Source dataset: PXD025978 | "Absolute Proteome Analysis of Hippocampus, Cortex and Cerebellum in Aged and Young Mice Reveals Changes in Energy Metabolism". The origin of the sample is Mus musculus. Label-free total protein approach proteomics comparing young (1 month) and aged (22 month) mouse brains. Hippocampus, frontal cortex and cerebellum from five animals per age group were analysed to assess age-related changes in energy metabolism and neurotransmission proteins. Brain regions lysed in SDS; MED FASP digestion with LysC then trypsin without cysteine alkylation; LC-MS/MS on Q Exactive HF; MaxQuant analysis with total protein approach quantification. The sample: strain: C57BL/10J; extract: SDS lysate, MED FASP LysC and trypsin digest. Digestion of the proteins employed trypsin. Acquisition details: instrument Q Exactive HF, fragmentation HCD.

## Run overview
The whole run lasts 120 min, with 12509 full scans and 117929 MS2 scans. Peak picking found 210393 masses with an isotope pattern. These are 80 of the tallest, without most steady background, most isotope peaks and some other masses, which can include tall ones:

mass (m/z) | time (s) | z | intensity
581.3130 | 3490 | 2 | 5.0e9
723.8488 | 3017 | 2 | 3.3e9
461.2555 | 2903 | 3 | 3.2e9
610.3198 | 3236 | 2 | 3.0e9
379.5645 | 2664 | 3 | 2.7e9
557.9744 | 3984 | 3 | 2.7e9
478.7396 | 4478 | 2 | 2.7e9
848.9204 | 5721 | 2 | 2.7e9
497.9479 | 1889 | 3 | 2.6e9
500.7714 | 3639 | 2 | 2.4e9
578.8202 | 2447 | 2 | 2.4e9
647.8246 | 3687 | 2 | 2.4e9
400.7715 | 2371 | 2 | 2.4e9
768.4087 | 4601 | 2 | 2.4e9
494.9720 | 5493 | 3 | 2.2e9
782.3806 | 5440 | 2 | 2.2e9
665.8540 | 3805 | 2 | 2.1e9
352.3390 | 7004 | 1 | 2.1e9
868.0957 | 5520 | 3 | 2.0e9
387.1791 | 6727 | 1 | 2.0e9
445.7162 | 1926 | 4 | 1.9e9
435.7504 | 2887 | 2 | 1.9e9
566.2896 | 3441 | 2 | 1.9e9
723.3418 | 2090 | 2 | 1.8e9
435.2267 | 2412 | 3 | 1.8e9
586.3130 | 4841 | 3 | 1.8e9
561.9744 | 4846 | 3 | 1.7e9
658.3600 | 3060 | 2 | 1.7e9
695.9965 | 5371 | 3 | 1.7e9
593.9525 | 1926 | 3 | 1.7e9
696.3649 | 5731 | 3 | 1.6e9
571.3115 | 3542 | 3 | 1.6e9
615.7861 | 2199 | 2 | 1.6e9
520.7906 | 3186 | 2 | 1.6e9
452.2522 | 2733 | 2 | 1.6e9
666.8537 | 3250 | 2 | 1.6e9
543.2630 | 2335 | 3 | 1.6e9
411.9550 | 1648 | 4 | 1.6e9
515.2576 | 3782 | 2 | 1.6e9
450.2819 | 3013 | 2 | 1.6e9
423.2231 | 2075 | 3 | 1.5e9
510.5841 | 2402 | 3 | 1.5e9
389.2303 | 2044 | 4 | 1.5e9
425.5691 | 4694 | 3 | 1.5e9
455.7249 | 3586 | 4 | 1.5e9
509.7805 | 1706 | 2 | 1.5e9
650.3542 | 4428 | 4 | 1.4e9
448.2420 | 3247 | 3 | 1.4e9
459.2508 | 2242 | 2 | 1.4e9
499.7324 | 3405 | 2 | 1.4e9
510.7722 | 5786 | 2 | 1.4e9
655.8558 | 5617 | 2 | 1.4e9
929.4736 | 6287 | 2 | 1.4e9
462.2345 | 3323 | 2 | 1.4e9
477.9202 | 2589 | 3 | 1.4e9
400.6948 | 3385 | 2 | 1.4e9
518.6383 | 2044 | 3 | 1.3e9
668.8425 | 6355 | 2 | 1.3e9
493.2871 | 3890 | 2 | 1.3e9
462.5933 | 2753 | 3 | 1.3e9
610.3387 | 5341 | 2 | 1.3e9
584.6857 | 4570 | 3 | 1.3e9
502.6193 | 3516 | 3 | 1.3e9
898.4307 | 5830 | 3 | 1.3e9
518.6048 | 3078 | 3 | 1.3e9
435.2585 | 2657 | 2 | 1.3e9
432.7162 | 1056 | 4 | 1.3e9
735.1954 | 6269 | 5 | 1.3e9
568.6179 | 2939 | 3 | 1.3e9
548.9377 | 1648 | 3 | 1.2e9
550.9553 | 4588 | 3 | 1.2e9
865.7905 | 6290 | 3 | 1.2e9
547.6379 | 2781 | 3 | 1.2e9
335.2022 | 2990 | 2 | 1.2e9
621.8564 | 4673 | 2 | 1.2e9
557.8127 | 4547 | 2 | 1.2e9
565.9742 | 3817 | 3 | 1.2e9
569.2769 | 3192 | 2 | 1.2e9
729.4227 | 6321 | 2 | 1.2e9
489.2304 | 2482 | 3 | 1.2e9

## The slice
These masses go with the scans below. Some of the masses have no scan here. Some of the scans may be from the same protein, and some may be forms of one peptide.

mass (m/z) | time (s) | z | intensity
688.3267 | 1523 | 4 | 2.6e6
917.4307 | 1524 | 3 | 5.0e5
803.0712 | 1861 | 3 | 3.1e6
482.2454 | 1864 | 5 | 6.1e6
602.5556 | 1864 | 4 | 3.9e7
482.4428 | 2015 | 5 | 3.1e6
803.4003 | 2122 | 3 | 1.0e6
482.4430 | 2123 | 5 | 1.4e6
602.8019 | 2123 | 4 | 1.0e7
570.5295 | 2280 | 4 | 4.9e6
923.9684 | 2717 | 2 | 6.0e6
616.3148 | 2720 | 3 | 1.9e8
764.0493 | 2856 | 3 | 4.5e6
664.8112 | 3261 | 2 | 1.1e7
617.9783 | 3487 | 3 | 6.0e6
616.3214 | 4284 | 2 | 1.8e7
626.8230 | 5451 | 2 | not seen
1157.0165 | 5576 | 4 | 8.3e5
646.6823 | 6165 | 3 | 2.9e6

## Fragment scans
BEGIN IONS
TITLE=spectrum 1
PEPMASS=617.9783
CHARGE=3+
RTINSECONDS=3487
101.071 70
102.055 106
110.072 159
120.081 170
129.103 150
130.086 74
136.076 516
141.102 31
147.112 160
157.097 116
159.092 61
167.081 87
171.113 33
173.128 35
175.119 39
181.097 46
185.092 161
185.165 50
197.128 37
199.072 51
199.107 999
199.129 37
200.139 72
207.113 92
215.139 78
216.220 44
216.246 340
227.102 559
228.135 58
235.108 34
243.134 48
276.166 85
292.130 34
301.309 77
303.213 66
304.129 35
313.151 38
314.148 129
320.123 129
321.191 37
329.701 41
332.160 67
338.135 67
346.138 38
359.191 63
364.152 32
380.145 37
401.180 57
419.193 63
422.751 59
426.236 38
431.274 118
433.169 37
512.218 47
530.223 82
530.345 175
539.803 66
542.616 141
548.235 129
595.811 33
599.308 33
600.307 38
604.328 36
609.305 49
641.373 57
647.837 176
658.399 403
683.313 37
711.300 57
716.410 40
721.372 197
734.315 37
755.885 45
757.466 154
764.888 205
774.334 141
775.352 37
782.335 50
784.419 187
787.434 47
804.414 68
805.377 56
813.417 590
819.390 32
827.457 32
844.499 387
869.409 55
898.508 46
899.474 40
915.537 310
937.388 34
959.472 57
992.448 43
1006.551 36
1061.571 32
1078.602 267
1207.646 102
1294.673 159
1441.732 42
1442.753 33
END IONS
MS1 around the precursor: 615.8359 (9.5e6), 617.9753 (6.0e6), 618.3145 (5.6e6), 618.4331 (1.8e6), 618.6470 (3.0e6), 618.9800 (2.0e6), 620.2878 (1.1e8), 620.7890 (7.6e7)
Annotation:
147.112 → y1
303.213 → y2
431.274 → y3
530.345 → y4
658.399 → y5
329.701 → y5++
757.466 → y6
844.499 → y7
422.751 → y7++
915.537 → y8
1078.602 → y9
539.803 → y9++
1207.646 → y10
604.328 → y10++
1294.673 → y11
647.837 → y11++
1441.732 → y12
721.372 → y12++
764.888 → y13++
813.417 → y14++
542.616 → y14+++
227.102 → b2
774.334 → b7
937.388 → b8
129.103 → y1-H2O
130.086 → y1-NH3
641.373 → y5-NH3
321.191 → y5-NH3++
827.457 → y7-NH3
898.508 → y8-NH3
1061.571 → y9-NH3
595.811 → y10-NH3++
755.885 → y13-H2O++
804.414 → y14-H2O++
869.409 → y15-NH3++
199.107 → a2
157.097 → internal-PS-CO
167.081 → internal-PS-H2O
185.092 → internal-PS
200.139 → internal-VQ-CO
207.113 → internal-SF-CO
228.135 → internal-VQ
235.108 → internal-SF
314.148 → internal-PSF-H2O
332.160 → internal-PSF
346.138 → internal-FSE-H2O
364.152 → internal-FSE
380.145 → internal-SEY
419.193 → internal-PSFS
548.235 → internal-PSFSE
711.300 → internal-PSFSEY
101.071 → immonium Q
102.055 → immonium E
120.081 → immonium F
136.076 → immonium Y
Candidates, best first: {"PEPSFSEYASVQVQRK": "firm"}
From: Tyrosine-protein phosphatase non-receptor type substrate 1 (Sirpa, P97797)

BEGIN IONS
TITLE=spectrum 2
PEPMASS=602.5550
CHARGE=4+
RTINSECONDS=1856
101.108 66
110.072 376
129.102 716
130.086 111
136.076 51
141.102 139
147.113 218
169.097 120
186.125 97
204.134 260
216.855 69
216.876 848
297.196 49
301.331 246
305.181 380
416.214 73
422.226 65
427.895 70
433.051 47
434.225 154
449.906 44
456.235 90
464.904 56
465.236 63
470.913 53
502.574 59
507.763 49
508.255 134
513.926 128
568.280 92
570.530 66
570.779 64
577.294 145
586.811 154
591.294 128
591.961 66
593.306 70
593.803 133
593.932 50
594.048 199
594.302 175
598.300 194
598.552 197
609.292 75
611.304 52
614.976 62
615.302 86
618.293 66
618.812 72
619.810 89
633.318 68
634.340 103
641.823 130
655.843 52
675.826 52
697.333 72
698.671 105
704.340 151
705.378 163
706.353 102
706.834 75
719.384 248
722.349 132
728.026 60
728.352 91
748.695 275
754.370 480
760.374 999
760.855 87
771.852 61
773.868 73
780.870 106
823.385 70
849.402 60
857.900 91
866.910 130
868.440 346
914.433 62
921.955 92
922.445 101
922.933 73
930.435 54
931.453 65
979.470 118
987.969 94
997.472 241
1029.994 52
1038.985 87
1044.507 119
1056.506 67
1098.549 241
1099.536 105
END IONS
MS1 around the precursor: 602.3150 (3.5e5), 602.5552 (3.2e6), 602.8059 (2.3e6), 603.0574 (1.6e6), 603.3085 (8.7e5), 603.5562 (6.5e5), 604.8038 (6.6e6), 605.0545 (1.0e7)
Annotation:
147.113 → y1
204.134 → y2
305.181 → y3
434.225 → y4
634.340 → y6
705.378 → y7
868.440 → y8
997.472 → y9
618.293 → y11++
780.870 → y14++
704.340 → y19+++
728.026 → y20+++
760.374 → y21+++
570.530 → y21++++
297.196 → b3
586.811 → b11++
470.913 → b13+++
513.926 → b14+++
568.280 → b15+++
591.961 → b16+++
754.370 → b21+++
129.102 → y1-H2O
130.086 → y1-NH3
186.125 → y2-H2O
416.214 → y4-H2O
979.470 → y9-H2O
609.292 → y11-H2O++
921.955 → b17-H2O++
922.445 → b17-NH3++
101.108 → a1
598.300 → prec-NH3++++
141.102 → internal-PA-CO
169.097 → internal-PA
110.072 → immonium H
136.076 → immonium Y
570.779 → y21++++ M+1
598.552 → prec-NH3++++ M+1
Candidates, best first: {"KPAPRAPEPNNHTEYASIETGK": "firm"}
From: Tyrosine-protein phosphatase non-receptor type substrate 1 (Sirpa, P97797)

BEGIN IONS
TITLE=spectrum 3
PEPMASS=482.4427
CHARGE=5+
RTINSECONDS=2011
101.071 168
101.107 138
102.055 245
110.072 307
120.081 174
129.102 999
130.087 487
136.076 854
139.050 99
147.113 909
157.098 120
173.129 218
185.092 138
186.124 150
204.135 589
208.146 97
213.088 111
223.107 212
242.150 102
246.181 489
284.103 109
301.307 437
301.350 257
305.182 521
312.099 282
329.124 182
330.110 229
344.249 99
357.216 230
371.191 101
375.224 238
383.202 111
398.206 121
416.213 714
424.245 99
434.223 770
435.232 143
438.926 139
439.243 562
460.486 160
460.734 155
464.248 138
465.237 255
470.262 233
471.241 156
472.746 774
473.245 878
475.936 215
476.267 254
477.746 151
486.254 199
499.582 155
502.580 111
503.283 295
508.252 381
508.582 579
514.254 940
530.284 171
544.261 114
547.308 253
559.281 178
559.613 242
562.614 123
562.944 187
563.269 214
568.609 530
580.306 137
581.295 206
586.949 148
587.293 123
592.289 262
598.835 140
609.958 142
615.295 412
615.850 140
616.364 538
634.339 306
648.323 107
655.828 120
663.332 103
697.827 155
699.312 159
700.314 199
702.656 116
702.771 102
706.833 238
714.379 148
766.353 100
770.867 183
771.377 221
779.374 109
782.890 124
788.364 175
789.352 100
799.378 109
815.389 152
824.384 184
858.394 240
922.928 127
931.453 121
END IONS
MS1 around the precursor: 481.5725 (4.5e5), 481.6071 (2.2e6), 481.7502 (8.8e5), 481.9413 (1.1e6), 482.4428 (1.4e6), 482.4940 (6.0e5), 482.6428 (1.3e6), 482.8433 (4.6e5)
Compared with scan 2, the neutral mass is about 0.99 Da heavier. Shared peaks include that scan's y1, y2, y3, y4 and y6. Moved by the same mass, divided by the ion's charge: that scan's b13+++ to 471.241, b14+++ to 514.254, b15+++ to 568.609, b16+++ to 592.289.
Annotation:
147.113 → y1
204.135 → y2
305.182 → y3
434.223 → y4
547.308 → y5
634.339 → y6
424.245 → b8++
530.284 → b10++
655.828 → b12++
471.241 → b13+++
514.254 → b14+++
568.609 → b15+++
592.289 → b16+++
931.453 → b17++
129.102 → y1-H2O
130.087 → y1-NH3
186.124 → y2-H2O
416.213 → y4-H2O
208.146 → b2-H2O
922.928 → b17-NH3++
101.107 → a1
102.055 → immonium E
110.072 → immonium H
136.076 → immonium Y
Candidates, best first: {"KPAPRAPEPN(+0.98)NHTEYASIETGK": "fair", "KPAPRAPEPNN(+0.98)HTEYASIETGK": "speculative"}
From: Tyrosine-protein phosphatase non-receptor type substrate 1 (Sirpa, P97797)

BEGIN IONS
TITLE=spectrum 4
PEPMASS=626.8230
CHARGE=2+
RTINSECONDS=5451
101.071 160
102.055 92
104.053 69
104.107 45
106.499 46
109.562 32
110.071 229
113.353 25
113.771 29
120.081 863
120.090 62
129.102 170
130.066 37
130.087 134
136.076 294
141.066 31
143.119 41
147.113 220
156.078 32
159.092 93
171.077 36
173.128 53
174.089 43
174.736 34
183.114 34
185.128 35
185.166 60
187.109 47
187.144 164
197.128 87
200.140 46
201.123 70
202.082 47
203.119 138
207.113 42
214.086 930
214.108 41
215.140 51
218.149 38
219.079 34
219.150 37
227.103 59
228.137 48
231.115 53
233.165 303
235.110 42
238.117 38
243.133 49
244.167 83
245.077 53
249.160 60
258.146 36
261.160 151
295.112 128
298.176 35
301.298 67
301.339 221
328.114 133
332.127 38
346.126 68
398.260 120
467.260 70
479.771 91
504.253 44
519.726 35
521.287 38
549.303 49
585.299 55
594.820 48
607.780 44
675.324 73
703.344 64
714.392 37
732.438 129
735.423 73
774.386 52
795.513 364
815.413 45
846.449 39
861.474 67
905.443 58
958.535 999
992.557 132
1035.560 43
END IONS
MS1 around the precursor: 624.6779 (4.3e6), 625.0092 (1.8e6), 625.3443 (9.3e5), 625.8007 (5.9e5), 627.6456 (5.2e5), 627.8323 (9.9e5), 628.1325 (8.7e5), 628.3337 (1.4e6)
Annotation: none
Candidates, best first: unassigned

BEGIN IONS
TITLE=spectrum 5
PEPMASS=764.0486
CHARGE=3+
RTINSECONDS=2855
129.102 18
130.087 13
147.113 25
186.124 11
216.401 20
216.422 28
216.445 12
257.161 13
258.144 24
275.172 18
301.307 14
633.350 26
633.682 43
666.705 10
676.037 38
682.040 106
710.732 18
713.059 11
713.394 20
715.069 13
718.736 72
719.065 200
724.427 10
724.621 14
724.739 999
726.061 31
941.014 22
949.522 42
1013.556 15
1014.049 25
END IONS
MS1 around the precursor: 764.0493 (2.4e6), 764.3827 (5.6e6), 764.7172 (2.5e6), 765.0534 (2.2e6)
Annotation: none
Candidates, best first: unassigned

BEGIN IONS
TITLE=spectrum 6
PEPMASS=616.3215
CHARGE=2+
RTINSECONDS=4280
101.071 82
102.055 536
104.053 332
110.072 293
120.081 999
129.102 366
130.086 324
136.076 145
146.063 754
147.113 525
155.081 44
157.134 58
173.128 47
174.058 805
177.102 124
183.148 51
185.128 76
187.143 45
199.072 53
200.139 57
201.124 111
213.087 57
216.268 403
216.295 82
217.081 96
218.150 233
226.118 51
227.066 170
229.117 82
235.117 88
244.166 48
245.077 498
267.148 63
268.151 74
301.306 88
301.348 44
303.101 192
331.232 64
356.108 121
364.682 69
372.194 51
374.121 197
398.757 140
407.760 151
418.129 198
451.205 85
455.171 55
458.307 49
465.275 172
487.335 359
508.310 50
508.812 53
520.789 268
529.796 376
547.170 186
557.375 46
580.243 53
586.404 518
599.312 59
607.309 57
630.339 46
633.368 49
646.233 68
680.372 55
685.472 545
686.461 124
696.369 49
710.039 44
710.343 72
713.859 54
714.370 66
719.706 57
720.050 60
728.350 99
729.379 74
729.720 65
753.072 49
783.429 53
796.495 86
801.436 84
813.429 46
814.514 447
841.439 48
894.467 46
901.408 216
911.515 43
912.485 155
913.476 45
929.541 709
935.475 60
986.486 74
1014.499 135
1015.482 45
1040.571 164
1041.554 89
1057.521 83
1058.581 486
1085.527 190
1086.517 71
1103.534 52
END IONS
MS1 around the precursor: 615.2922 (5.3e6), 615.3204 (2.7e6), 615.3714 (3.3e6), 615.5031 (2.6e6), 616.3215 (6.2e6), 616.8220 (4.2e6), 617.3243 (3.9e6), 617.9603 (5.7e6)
Annotation:
147.113 → y1
218.150 → y2
331.232 → y3
487.335 → y4
586.404 → y5
685.472 → y6
814.514 → y7
407.760 → y7++
929.541 → y8
465.275 → y8++
1058.581 → y9
529.796 → y9++
174.058 → b1
303.101 → b2
418.129 → b3
547.170 → b4
646.233 → b5
901.408 → b7
451.205 → b7++
1014.499 → b8
1085.527 → b9
129.102 → y1-H2O
130.086 → y1-NH3
200.139 → y2-H2O
201.124 → y2-NH3
398.757 → y7-H2O++
1040.571 → y9-H2O
1041.554 → y9-NH3
520.789 → y9-H2O++
146.063 → a1
157.134 → internal-IA-CO
185.128 → internal-IA
217.081 → internal-ED-CO
227.066 → internal-ED-H2O
229.117 → internal-EV
245.077 → internal-ED
356.108 → internal-EDE-H2O
374.121 → internal-EDE
102.055 → immonium E
104.053 → immonium M
Candidates, best first: {"(+42.01)-MEDEVVRIAK": "firm"}
From: Transcription elongation factor A protein 1 (Tcea1, P10711)

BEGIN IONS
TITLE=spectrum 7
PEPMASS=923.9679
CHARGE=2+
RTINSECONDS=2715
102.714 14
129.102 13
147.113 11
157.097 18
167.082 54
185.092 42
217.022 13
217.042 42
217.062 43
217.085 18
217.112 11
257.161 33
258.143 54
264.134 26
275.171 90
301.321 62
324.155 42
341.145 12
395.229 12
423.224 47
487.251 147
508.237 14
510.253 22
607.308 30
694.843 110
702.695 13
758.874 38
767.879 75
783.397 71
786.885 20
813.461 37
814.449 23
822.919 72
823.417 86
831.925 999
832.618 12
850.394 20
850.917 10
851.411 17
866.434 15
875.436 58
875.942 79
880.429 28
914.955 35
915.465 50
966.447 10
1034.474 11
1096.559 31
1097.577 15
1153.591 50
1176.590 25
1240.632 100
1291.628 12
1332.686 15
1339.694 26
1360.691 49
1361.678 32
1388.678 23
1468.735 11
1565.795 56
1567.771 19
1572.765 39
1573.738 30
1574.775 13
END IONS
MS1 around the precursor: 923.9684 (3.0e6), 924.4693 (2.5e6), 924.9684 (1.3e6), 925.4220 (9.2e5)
Annotation:
147.113 → y1
275.171 → y2
487.251 → y4
813.461 → y7
1096.559 → y10
1153.591 → y11
1240.632 → y12
1339.694 → y13
1468.735 → y14
1565.795 → y15
783.397 → y15++
831.925 → y16++
875.436 → y17++
185.092 → b2
508.237 → b5
607.308 → b6
1034.474 → b11
1360.691 → b14
1572.765 → b16
786.885 → b16++
850.917 → b17++
129.102 → y1-H2O
257.161 → y2-H2O
258.143 → y2-NH3
822.919 → y16-H2O++
823.417 → y16-NH3++
866.434 → y17-H2O++
167.082 → b2-H2O
264.134 → b3-H2O
157.097 → a2
1332.686 → a14
914.955 → prec-H2O++
915.465 → prec-NH3++
324.155 → internal-PPE
341.145 → internal-PDQ
423.224 → internal-PPEV
510.253 → internal-PPEVS
851.411 → b17++ M+1
875.942 → y17++ M+1
Candidates, best first: {"PSPPEVSGPADRGIPDQK": "firm"}
From: Tyrosine-protein phosphatase non-receptor type substrate 1 (Sirpa, P97797)

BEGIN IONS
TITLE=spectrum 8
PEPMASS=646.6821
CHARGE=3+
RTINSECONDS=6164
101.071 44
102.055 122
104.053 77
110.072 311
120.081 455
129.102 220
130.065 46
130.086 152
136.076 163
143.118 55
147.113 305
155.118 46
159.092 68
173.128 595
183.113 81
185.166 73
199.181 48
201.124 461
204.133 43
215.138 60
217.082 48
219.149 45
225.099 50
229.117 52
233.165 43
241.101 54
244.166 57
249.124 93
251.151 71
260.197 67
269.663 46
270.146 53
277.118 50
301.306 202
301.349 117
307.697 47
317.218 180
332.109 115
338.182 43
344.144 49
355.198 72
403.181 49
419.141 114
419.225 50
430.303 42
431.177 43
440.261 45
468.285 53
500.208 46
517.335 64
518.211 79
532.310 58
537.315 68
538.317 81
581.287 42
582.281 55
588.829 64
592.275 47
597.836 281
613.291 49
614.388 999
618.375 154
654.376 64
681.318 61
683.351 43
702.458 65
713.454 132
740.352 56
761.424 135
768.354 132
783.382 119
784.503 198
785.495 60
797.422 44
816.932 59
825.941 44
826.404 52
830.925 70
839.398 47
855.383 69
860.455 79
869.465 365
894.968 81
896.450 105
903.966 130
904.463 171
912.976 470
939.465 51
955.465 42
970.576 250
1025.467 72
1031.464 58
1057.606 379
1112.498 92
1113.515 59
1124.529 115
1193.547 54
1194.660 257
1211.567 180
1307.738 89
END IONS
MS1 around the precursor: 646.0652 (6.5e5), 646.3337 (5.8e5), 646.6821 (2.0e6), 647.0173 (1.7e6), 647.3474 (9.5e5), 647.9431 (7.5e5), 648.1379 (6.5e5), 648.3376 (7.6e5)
Annotation:
147.113 → y1
260.197 → y2
317.218 → y3
430.303 → y4
517.335 → y5
614.388 → y6
307.697 → y6++
713.454 → y7
784.503 → y8
970.576 → y9
1057.606 → y10
1194.660 → y11
597.836 → y11++
1307.738 → y12
654.376 → y12++
761.424 → y14++
825.941 → y15++
869.465 → y16++
912.976 → y17++
201.124 → b2
613.291 → b11++
129.102 → y1-H2O
130.086 → y1-NH3
588.829 → y11-H2O++
816.932 → y15-H2O++
860.455 → y16-H2O++
903.966 → y17-H2O++
904.463 → y17-NH3++
183.113 → b2-H2O
270.146 → b3-H2O
830.925 → b16-H2O++
173.128 → a2
217.082 → internal-SE
225.099 → internal-HS
251.151 → internal-LH
332.109 → internal-SED
338.182 → internal-LHS
344.144 → internal-EDV
355.198 → internal-AVPS
419.141 → internal-SSED
431.177 → internal-SEDV
468.285 → internal-PSLGL
102.055 → immonium E
110.072 → immonium H
159.092 → immonium W
Candidates, best first: {"ISSEDVLHSWAVPSLGLK": "firm"}
From: Cytochrome c oxidase subunit 2 (Mtco2, P00405)

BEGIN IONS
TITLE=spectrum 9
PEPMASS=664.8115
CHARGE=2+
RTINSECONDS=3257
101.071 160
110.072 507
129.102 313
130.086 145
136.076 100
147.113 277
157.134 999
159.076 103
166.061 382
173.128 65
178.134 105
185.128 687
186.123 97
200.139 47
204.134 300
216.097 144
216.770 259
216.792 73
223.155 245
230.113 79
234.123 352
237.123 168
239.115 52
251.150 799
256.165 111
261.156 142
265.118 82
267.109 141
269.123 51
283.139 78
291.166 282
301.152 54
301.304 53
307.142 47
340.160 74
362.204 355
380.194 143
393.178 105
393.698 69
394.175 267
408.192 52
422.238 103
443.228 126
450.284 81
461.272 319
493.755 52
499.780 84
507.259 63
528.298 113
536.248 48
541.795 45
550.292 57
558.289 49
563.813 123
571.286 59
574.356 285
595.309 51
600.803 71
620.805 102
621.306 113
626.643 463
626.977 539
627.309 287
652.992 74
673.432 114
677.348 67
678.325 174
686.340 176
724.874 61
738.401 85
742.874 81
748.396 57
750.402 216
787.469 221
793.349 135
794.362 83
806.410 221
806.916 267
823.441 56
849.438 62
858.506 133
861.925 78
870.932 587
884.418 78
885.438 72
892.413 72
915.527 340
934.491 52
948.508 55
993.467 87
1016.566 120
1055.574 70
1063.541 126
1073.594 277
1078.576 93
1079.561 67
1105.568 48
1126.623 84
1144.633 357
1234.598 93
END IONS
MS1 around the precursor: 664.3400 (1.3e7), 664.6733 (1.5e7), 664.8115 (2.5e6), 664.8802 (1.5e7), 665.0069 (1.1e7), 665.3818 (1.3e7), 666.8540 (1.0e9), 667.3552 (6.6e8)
Annotation:
147.113 → y1
204.134 → y2
307.142 → y3
408.192 → y4
884.418 → y8
159.076 → b2
216.097 → b3
129.102 → y1-H2O
130.086 → y1-NH3
186.123 → y2-H2O
101.071 → immonium Q
Candidates, best first: {"TGGTQTDLFTCGK": "good"}
From: Transcription elongation factor A protein 1 (Tcea1, P10711)
Probably co-isolated: AIAGTGANVIVTGGK, 2+, precursor 664.88. Ions: b2 185.128, b3 256.165, y3 261.156, y4 362.204, y5 461.272, y6 574.356, y8 787.469, y9 858.506, y10 915.527, y11 1016.566, y12 1073.594, y13 1144.633

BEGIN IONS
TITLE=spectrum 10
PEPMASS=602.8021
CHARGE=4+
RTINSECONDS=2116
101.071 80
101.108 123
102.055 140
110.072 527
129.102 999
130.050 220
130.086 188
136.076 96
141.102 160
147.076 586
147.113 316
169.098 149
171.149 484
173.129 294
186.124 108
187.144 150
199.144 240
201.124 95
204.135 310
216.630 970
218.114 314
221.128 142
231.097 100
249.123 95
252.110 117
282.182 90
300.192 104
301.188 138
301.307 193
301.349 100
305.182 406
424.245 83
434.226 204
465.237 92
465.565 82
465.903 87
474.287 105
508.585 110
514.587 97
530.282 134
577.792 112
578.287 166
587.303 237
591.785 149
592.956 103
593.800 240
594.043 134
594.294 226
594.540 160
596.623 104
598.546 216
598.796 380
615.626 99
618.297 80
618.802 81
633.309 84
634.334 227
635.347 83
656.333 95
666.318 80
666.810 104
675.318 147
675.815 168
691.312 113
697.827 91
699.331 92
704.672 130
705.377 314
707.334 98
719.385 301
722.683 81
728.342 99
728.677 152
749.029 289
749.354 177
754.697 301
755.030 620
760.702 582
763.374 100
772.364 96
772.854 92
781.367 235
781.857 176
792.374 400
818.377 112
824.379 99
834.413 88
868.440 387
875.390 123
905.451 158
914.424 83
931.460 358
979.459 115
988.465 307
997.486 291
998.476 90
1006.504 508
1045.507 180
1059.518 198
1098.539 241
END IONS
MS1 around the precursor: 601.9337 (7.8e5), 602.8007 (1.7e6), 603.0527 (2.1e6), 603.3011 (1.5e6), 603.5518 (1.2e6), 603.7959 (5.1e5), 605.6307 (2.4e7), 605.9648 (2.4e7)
Relative to scan 2, this peptide measures about 0.99 Da heavier. Shared peaks include scan 2's y2, y3, y4, y6, y7, y8, y9 and y11++. Shifted by that mass, divided by the ion's charge: scan 2's b11++ to 587.303, b21+++ to 754.697, y14++ to 781.367, y19+++ to 704.672, y20+++ to 728.342.
Annotation:
147.113 → y1
204.135 → y2
305.182 → y3
434.226 → y4
634.334 → y6
705.377 → y7
868.440 → y8
997.486 → y9
1098.539 → y10
618.297 → y11++
675.318 → y12++
781.367 → y14++
704.672 → y19+++
728.342 → y20+++
760.702 → y21+++
424.245 → b8++
530.282 → b10++
587.303 → b11++
754.697 → b21+++
129.102 → y1-H2O
130.086 → y1-NH3
186.124 → y2-H2O
979.459 → y9-H2O
666.318 → y12-H2O++
666.810 → y12-NH3++
772.364 → y14-H2O++
772.854 → y14-NH3++
101.108 → a1
598.546 → prec-NH3++++
102.055 → immonium E
110.072 → immonium H
136.076 → immonium Y
598.796 → prec-NH3++++ M+1
618.802 → y11++ M+1
675.815 → y12++ M+1
728.677 → y20+++ M+1
755.030 → b21+++ M+1
Candidates, best first: {"KPAPRAPEPN(+0.98)NHTEYASIETGK": "good", "KPAPRAPEPNN(+0.98)HTEYASIETGK": "speculative"}
From: Tyrosine-protein phosphatase non-receptor type substrate 1 (Sirpa, P97797)

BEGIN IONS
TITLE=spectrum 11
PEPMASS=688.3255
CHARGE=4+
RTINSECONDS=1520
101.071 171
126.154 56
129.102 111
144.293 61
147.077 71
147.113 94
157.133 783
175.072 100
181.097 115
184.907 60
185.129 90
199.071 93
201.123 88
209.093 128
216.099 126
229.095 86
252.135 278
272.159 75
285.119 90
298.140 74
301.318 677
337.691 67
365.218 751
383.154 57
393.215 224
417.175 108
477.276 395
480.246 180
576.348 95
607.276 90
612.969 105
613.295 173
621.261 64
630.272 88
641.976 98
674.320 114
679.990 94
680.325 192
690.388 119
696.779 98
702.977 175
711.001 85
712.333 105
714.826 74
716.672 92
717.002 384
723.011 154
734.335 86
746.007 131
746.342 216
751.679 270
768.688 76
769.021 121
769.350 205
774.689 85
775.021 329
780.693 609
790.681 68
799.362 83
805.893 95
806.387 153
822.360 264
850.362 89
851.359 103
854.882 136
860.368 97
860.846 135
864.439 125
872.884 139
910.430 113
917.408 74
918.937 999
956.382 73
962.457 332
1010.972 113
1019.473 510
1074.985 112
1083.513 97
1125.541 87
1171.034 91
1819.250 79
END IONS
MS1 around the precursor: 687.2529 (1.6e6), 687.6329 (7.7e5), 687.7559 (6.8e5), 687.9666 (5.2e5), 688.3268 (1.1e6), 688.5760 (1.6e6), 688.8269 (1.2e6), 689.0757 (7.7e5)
Annotation:
147.113 → y1
477.276 → y4
576.348 → y5
690.388 → y6
864.439 → y8
1125.541 → y11
805.893 → y15++
918.937 → y17++
612.969 → y17+++
962.457 → y18++
641.976 → y18+++
1019.473 → y19++
679.990 → y19+++
1083.513 → y20++
751.679 → y21+++
780.693 → y22+++
298.140 → b3
129.102 → y1-H2O
910.430 → y17-NH3++
1010.972 → y19-NH3++
1074.985 → y20-NH3++
209.093 → b2-H2O
393.215 → b4-H2O
480.246 → b5-H2O
272.159 → internal-AIS
417.175 → internal-SSQN
101.071 → immonium Q
680.325 → y19+++ M+1
806.387 → y15++ M+1
Candidates, best first: {"EPAISSQNSPEAREESSSSSNVSSRK": "firm"}
From: Transcription elongation factor A protein 1 (Tcea1, P10711)

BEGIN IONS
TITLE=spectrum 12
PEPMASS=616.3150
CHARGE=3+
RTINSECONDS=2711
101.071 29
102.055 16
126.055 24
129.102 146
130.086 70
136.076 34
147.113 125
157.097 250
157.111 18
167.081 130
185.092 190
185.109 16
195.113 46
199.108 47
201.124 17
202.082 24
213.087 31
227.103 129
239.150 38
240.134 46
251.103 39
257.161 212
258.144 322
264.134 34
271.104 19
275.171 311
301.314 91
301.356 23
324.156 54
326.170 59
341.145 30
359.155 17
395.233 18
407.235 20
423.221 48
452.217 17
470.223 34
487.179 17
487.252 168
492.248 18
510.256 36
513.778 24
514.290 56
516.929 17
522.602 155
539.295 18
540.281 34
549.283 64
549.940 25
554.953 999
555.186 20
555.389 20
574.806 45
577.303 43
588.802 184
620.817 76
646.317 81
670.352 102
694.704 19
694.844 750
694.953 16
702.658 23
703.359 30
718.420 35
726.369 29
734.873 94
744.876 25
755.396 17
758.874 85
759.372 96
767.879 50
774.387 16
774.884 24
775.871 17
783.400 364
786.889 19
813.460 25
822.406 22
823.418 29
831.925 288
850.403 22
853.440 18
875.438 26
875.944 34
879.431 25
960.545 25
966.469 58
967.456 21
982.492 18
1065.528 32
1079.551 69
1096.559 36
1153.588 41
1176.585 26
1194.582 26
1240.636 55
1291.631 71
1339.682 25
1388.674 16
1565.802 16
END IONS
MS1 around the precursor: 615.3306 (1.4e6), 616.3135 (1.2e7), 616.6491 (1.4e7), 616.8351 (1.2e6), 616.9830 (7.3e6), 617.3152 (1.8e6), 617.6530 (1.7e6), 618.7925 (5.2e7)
The same neutral mass as scan 7, at another charge and at about the same time. The peaks in common include that scan's y7, y11, y12, y13, y15, y15++, y16++ and y17++.
Annotation:
147.113 → y1
275.171 → y2
487.252 → y4
813.460 → y7
407.235 → y7++
1153.588 → y11
577.303 → y11++
1240.636 → y12
620.817 → y12++
1339.682 → y13
670.352 → y13++
734.873 → y14++
1565.802 → y15
783.400 → y15++
522.602 → y15+++
831.925 → y16++
554.953 → y16+++
875.438 → y17++
185.092 → b2
786.889 → b16++
129.102 → y1-H2O
130.086 → y1-NH3
257.161 → y2-H2O
258.144 → y2-NH3
470.223 → y4-NH3
982.492 → y9-NH3
1079.551 → y10-NH3
540.281 → y10-NH3++
726.369 → y14-NH3++
774.387 → y15-H2O++
774.884 → y15-NH3++
823.418 → y16-NH3++
167.081 → b2-H2O
264.134 → b3-H2O
157.097 → a2
195.113 → internal-PP
199.108 → internal-PE-CO
213.087 → internal-PD
227.103 → internal-PE
324.156 → internal-PPE
326.170 → internal-PEV
341.145 → internal-PDQ
423.221 → internal-PPEV
510.256 → internal-PPEVS
101.071 → immonium Q
102.055 → immonium E
875.944 → y17++ M+1
Candidates, best first: {"PSPPEVSGPADRGIPDQK": "firm"}
From: Tyrosine-protein phosphatase non-receptor type substrate 1 (Sirpa, P97797)

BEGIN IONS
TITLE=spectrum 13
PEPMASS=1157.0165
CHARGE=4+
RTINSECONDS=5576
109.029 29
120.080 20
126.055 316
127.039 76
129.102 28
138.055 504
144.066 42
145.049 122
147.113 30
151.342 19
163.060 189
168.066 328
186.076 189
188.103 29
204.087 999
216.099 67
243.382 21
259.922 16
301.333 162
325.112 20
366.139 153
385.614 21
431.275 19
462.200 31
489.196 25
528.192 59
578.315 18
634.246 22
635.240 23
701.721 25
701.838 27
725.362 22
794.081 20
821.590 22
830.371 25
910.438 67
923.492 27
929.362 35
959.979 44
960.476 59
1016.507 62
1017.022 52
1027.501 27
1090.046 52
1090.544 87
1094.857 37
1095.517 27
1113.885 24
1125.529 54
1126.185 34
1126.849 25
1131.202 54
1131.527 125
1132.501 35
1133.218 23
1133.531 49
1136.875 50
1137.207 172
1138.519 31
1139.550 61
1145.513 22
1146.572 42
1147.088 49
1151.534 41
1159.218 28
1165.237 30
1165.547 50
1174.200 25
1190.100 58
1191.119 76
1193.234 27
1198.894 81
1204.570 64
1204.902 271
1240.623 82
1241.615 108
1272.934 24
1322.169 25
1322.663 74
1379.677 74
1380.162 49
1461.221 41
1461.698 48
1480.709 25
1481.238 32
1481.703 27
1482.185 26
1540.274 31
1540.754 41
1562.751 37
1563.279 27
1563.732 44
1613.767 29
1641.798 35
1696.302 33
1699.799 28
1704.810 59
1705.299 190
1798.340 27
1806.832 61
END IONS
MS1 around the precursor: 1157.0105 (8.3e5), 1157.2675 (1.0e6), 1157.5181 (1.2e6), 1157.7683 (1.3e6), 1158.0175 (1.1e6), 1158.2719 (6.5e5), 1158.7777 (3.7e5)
Annotation:
147.113 → y1
725.362 → y6
923.492 → y8
910.438 → y16++
959.979 → y17++
1016.507 → y18++
1090.046 → y19++
1146.572 → y20++
1190.100 → y21++
1240.623 → y22++
1322.169 → y23++
216.099 → b2
489.196 → b5
929.362 → b8
129.102 → y1-H2O
634.246 → b6-H2O
635.240 → b6-NH3
188.103 → a2
138.055 → ox HexNAc fragment
144.066 → ox HexNAc fragment
168.066 → ox HexNAc-2H2O
186.076 → ox HexNAc-H2O
204.087 → ox HexNAc
366.139 → ox HexHexNAc
528.192 → ox Hex2HexNAc
1136.875 → Y0+++
1204.570 → Y1+++
1704.810 → Y0++
120.080 → immonium F
960.476 → y17++ M+1
1090.544 → y19++ M+1
1137.207 → Y0+++ M+1
1322.663 → y23++ M+1
1705.299 → Y0++ M+1
Candidates, best first: {"NTDGTYNYTSLFLVNSSAHREDVVFTCQVK + an N-glycan of composition HexNAc2Hex5 (+1216.423 Da) (site open)": "good"}
From: Tyrosine-protein phosphatase non-receptor type substrate 1 (Sirpa, P97797)

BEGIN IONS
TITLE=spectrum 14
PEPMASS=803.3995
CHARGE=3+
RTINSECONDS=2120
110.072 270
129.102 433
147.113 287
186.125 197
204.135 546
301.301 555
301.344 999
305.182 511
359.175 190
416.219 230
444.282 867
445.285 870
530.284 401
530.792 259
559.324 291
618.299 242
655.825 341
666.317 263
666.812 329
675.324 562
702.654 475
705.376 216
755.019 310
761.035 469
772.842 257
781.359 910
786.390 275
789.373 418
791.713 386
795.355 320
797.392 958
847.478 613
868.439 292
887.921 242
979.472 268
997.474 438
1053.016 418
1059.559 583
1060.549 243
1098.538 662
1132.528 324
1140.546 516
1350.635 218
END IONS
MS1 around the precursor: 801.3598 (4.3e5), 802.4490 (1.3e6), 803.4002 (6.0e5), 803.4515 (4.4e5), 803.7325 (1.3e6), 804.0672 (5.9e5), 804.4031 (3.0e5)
The same neutral mass as scan 10, in a different charge state and at about the same time. Recurring here: scan 10's y3, y7, y8, y9, y10, y11++, y12++ and y14++.
Annotation:
147.113 → y1
204.135 → y2
305.182 → y3
705.376 → y7
868.439 → y8
997.474 → y9
1098.538 → y10
618.299 → y11++
675.324 → y12++
781.359 → y14++
1140.546 → y21++
847.478 → b8
1059.559 → b10
530.284 → b10++
887.921 → b16++
129.102 → y1-H2O
186.125 → y2-H2O
416.219 → y4-H2O
979.472 → y9-H2O
666.317 → y12-H2O++
666.812 → y12-NH3++
772.842 → y14-NH3++
797.392 → prec-H2O+++
110.072 → immonium H
Candidates, best first: {"KPAPRAPEPN(+0.98)NHTEYASIETGK": "firm"}
From: Tyrosine-protein phosphatase non-receptor type substrate 1 (Sirpa, P97797)

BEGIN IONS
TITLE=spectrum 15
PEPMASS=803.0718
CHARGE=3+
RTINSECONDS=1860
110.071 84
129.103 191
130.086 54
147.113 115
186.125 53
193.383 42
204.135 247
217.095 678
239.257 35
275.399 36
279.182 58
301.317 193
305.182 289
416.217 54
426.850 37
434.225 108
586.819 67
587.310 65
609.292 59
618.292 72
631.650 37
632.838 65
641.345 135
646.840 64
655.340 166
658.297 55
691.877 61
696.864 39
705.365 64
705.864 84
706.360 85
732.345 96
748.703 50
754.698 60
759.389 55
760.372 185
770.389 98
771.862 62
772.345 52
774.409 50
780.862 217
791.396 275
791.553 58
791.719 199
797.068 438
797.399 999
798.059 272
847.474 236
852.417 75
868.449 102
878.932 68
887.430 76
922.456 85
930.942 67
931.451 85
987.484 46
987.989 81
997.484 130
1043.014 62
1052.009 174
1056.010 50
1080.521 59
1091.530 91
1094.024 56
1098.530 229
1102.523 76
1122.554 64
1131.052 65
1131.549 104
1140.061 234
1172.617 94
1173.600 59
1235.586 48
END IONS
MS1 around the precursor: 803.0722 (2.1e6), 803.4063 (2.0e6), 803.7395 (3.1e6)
The same neutral mass as scan 2, in a different charge state and at about the same time. Shared peaks include that scan's y3, y4, y7, y8, y9, y11++, y14++ and y21+++.
Annotation:
147.113 → y1
204.135 → y2
305.182 → y3
434.225 → y4
705.365 → y7
868.449 → y8
997.484 → y9
1098.530 → y10
1235.586 → y11
618.292 → y11++
732.345 → y13++
780.862 → y14++
1056.010 → y19++
1091.530 → y20++
1140.061 → y21++
760.372 → y21+++
847.474 → b8
1172.617 → b11
586.819 → b11++
655.340 → b12++
705.864 → b13++
770.389 → b14++
887.430 → b16++
930.942 → b17++
987.484 → b18++
1052.009 → b19++
1102.523 → b20++
1131.052 → b21++
129.103 → y1-H2O
130.086 → y1-NH3
186.125 → y2-H2O
416.217 → y4-H2O
1080.521 → y10-H2O
609.292 → y11-H2O++
771.862 → y14-H2O++
772.345 → y14-NH3++
1131.549 → y21-NH3++
279.182 → b3-H2O
646.840 → b12-NH3++
696.864 → b13-H2O++
878.932 → b16-NH3++
922.456 → b17-NH3++
1043.014 → b19-H2O++
1094.024 → b20-NH3++
1122.554 → b21-NH3++
797.068 → prec-H2O+++
797.399 → prec-NH3+++
110.071 → immonium H
706.360 → b13++ M+1
931.451 → b17++ M+1
987.989 → b18++ M+1
Candidates, best first: {"KPAPRAPEPNNHTEYASIETGK": "firm"}
From: Tyrosine-protein phosphatase non-receptor type substrate 1 (Sirpa, P97797)

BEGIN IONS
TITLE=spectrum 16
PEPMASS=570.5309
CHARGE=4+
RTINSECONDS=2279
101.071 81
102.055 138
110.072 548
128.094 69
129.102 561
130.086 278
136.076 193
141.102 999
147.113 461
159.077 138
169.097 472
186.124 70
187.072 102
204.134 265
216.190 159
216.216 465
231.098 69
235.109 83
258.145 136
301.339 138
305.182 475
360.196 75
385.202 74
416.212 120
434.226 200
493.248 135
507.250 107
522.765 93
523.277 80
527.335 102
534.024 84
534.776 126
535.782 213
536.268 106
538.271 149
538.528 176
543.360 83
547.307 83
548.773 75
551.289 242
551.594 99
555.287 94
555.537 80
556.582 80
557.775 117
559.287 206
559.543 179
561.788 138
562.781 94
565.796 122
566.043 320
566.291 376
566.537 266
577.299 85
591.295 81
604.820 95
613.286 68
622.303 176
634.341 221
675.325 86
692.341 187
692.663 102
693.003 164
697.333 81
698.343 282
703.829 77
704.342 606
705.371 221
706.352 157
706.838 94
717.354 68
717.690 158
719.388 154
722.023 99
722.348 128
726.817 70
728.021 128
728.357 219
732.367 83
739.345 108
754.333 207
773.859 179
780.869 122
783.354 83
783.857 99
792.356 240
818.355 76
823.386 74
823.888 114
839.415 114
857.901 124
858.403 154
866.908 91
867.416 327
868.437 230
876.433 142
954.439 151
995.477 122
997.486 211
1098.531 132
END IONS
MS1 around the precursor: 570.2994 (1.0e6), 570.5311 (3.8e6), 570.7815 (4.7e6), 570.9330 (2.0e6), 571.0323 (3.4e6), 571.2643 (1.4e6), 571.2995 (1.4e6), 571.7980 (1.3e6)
Relative to scan 2, this peptide measures about 128.10 Da lighter. The peaks in common include that scan's y4, y6, y7, y8, y9, y14++, y19+++ and y20+++. Shifted by that mass, divided by the ion's charge: scan 2's b3 to 169.097 (b2 here), b11++ to 522.765 (b10++ here).
Annotation:
147.113 → y1
204.134 → y2
305.182 → y3
434.226 → y4
547.307 → y5
634.341 → y6
705.371 → y7
868.437 → y8
997.486 → y9
1098.531 → y10
675.325 → y12++
780.869 → y14++
704.342 → y19+++
728.021 → y20+++
169.097 → b2
719.388 → b7
360.196 → b7++
522.765 → b10++
591.295 → b11++
823.386 → b15++
866.908 → b16++
692.663 → b19+++
129.102 → y1-H2O
130.086 → y1-NH3
186.124 → y2-H2O
416.212 → y4-H2O
697.333 → b13-H2O++
857.901 → b16-H2O++
858.403 → b16-NH3++
141.102 → a2
159.077 → internal-AS
231.098 → internal-TE
235.109 → internal-YA
102.055 → immonium E
110.072 → immonium H
136.076 → immonium Y
693.003 → b19+++ M+1
728.357 → y20+++ M+1
823.888 → b15++ M+1
Candidates, best first: {"PAPRAPEPNNHTEYASIETGK": "firm"}
From: Tyrosine-protein phosphatase non-receptor type substrate 1 (Sirpa, P97797)

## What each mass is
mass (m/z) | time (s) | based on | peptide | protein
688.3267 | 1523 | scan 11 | EPAISSQNSPEAREESSSSSNVSSRK | Tcea1
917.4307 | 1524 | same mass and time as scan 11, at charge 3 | EPAISSQNSPEAREESSSSSNVSSRK | Tcea1
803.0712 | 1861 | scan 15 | KPAPRAPEPNNHTEYASIETGK | Sirpa
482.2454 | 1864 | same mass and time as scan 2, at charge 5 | KPAPRAPEPNNHTEYASIETGK | Sirpa
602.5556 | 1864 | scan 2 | KPAPRAPEPNNHTEYASIETGK | Sirpa
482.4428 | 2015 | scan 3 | KPAPRAPEPN(+0.98)NHTEYASIETGK (site uncertain) | Sirpa
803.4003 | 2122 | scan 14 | KPAPRAPEPN(+0.98)NHTEYASIETGK | Sirpa
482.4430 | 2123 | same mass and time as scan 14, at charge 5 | KPAPRAPEPN(+0.98)NHTEYASIETGK | Sirpa
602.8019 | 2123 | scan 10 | KPAPRAPEPN(+0.98)NHTEYASIETGK (site uncertain) | Sirpa
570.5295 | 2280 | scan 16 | PAPRAPEPNNHTEYASIETGK | Sirpa
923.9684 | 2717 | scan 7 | PSPPEVSGPADRGIPDQK | Sirpa
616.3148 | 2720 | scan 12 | PSPPEVSGPADRGIPDQK | Sirpa
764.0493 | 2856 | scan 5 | unknown | -
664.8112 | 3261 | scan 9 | TGGTQTDLFTCGK | Tcea1
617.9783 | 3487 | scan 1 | PEPSFSEYASVQVQRK | Sirpa
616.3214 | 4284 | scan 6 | (+42.01)-MEDEVVRIAK | Tcea1
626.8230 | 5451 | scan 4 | unknown | -
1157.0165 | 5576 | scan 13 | NTDGTYNYTSLFLVNSSAHREDVVFTCQVK, carrying an N-glycan of composition HexNAc2Hex5 (+1216.423 Da) at an undetermined site | Sirpa
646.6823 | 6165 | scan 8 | ISSEDVLHSWAVPSLGLK | Mtco2

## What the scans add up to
- Scans 1, 2, 3, 7, 10, 12, 13, 14, 15 and 16: 5 peptides of Tyrosine-protein phosphatase non-receptor type substrate 1 (Sirpa, P97797). These scans cover residues 149-166, 306-335, 450-471 and 498-513 of its 513 residues.
- Scans 6, 9 and 11: 3 peptides of Transcription elongation factor A protein 1 (Tcea1, P10711). These scans cover residues 1-10, 92-117 and 253-265 of its 301 residues.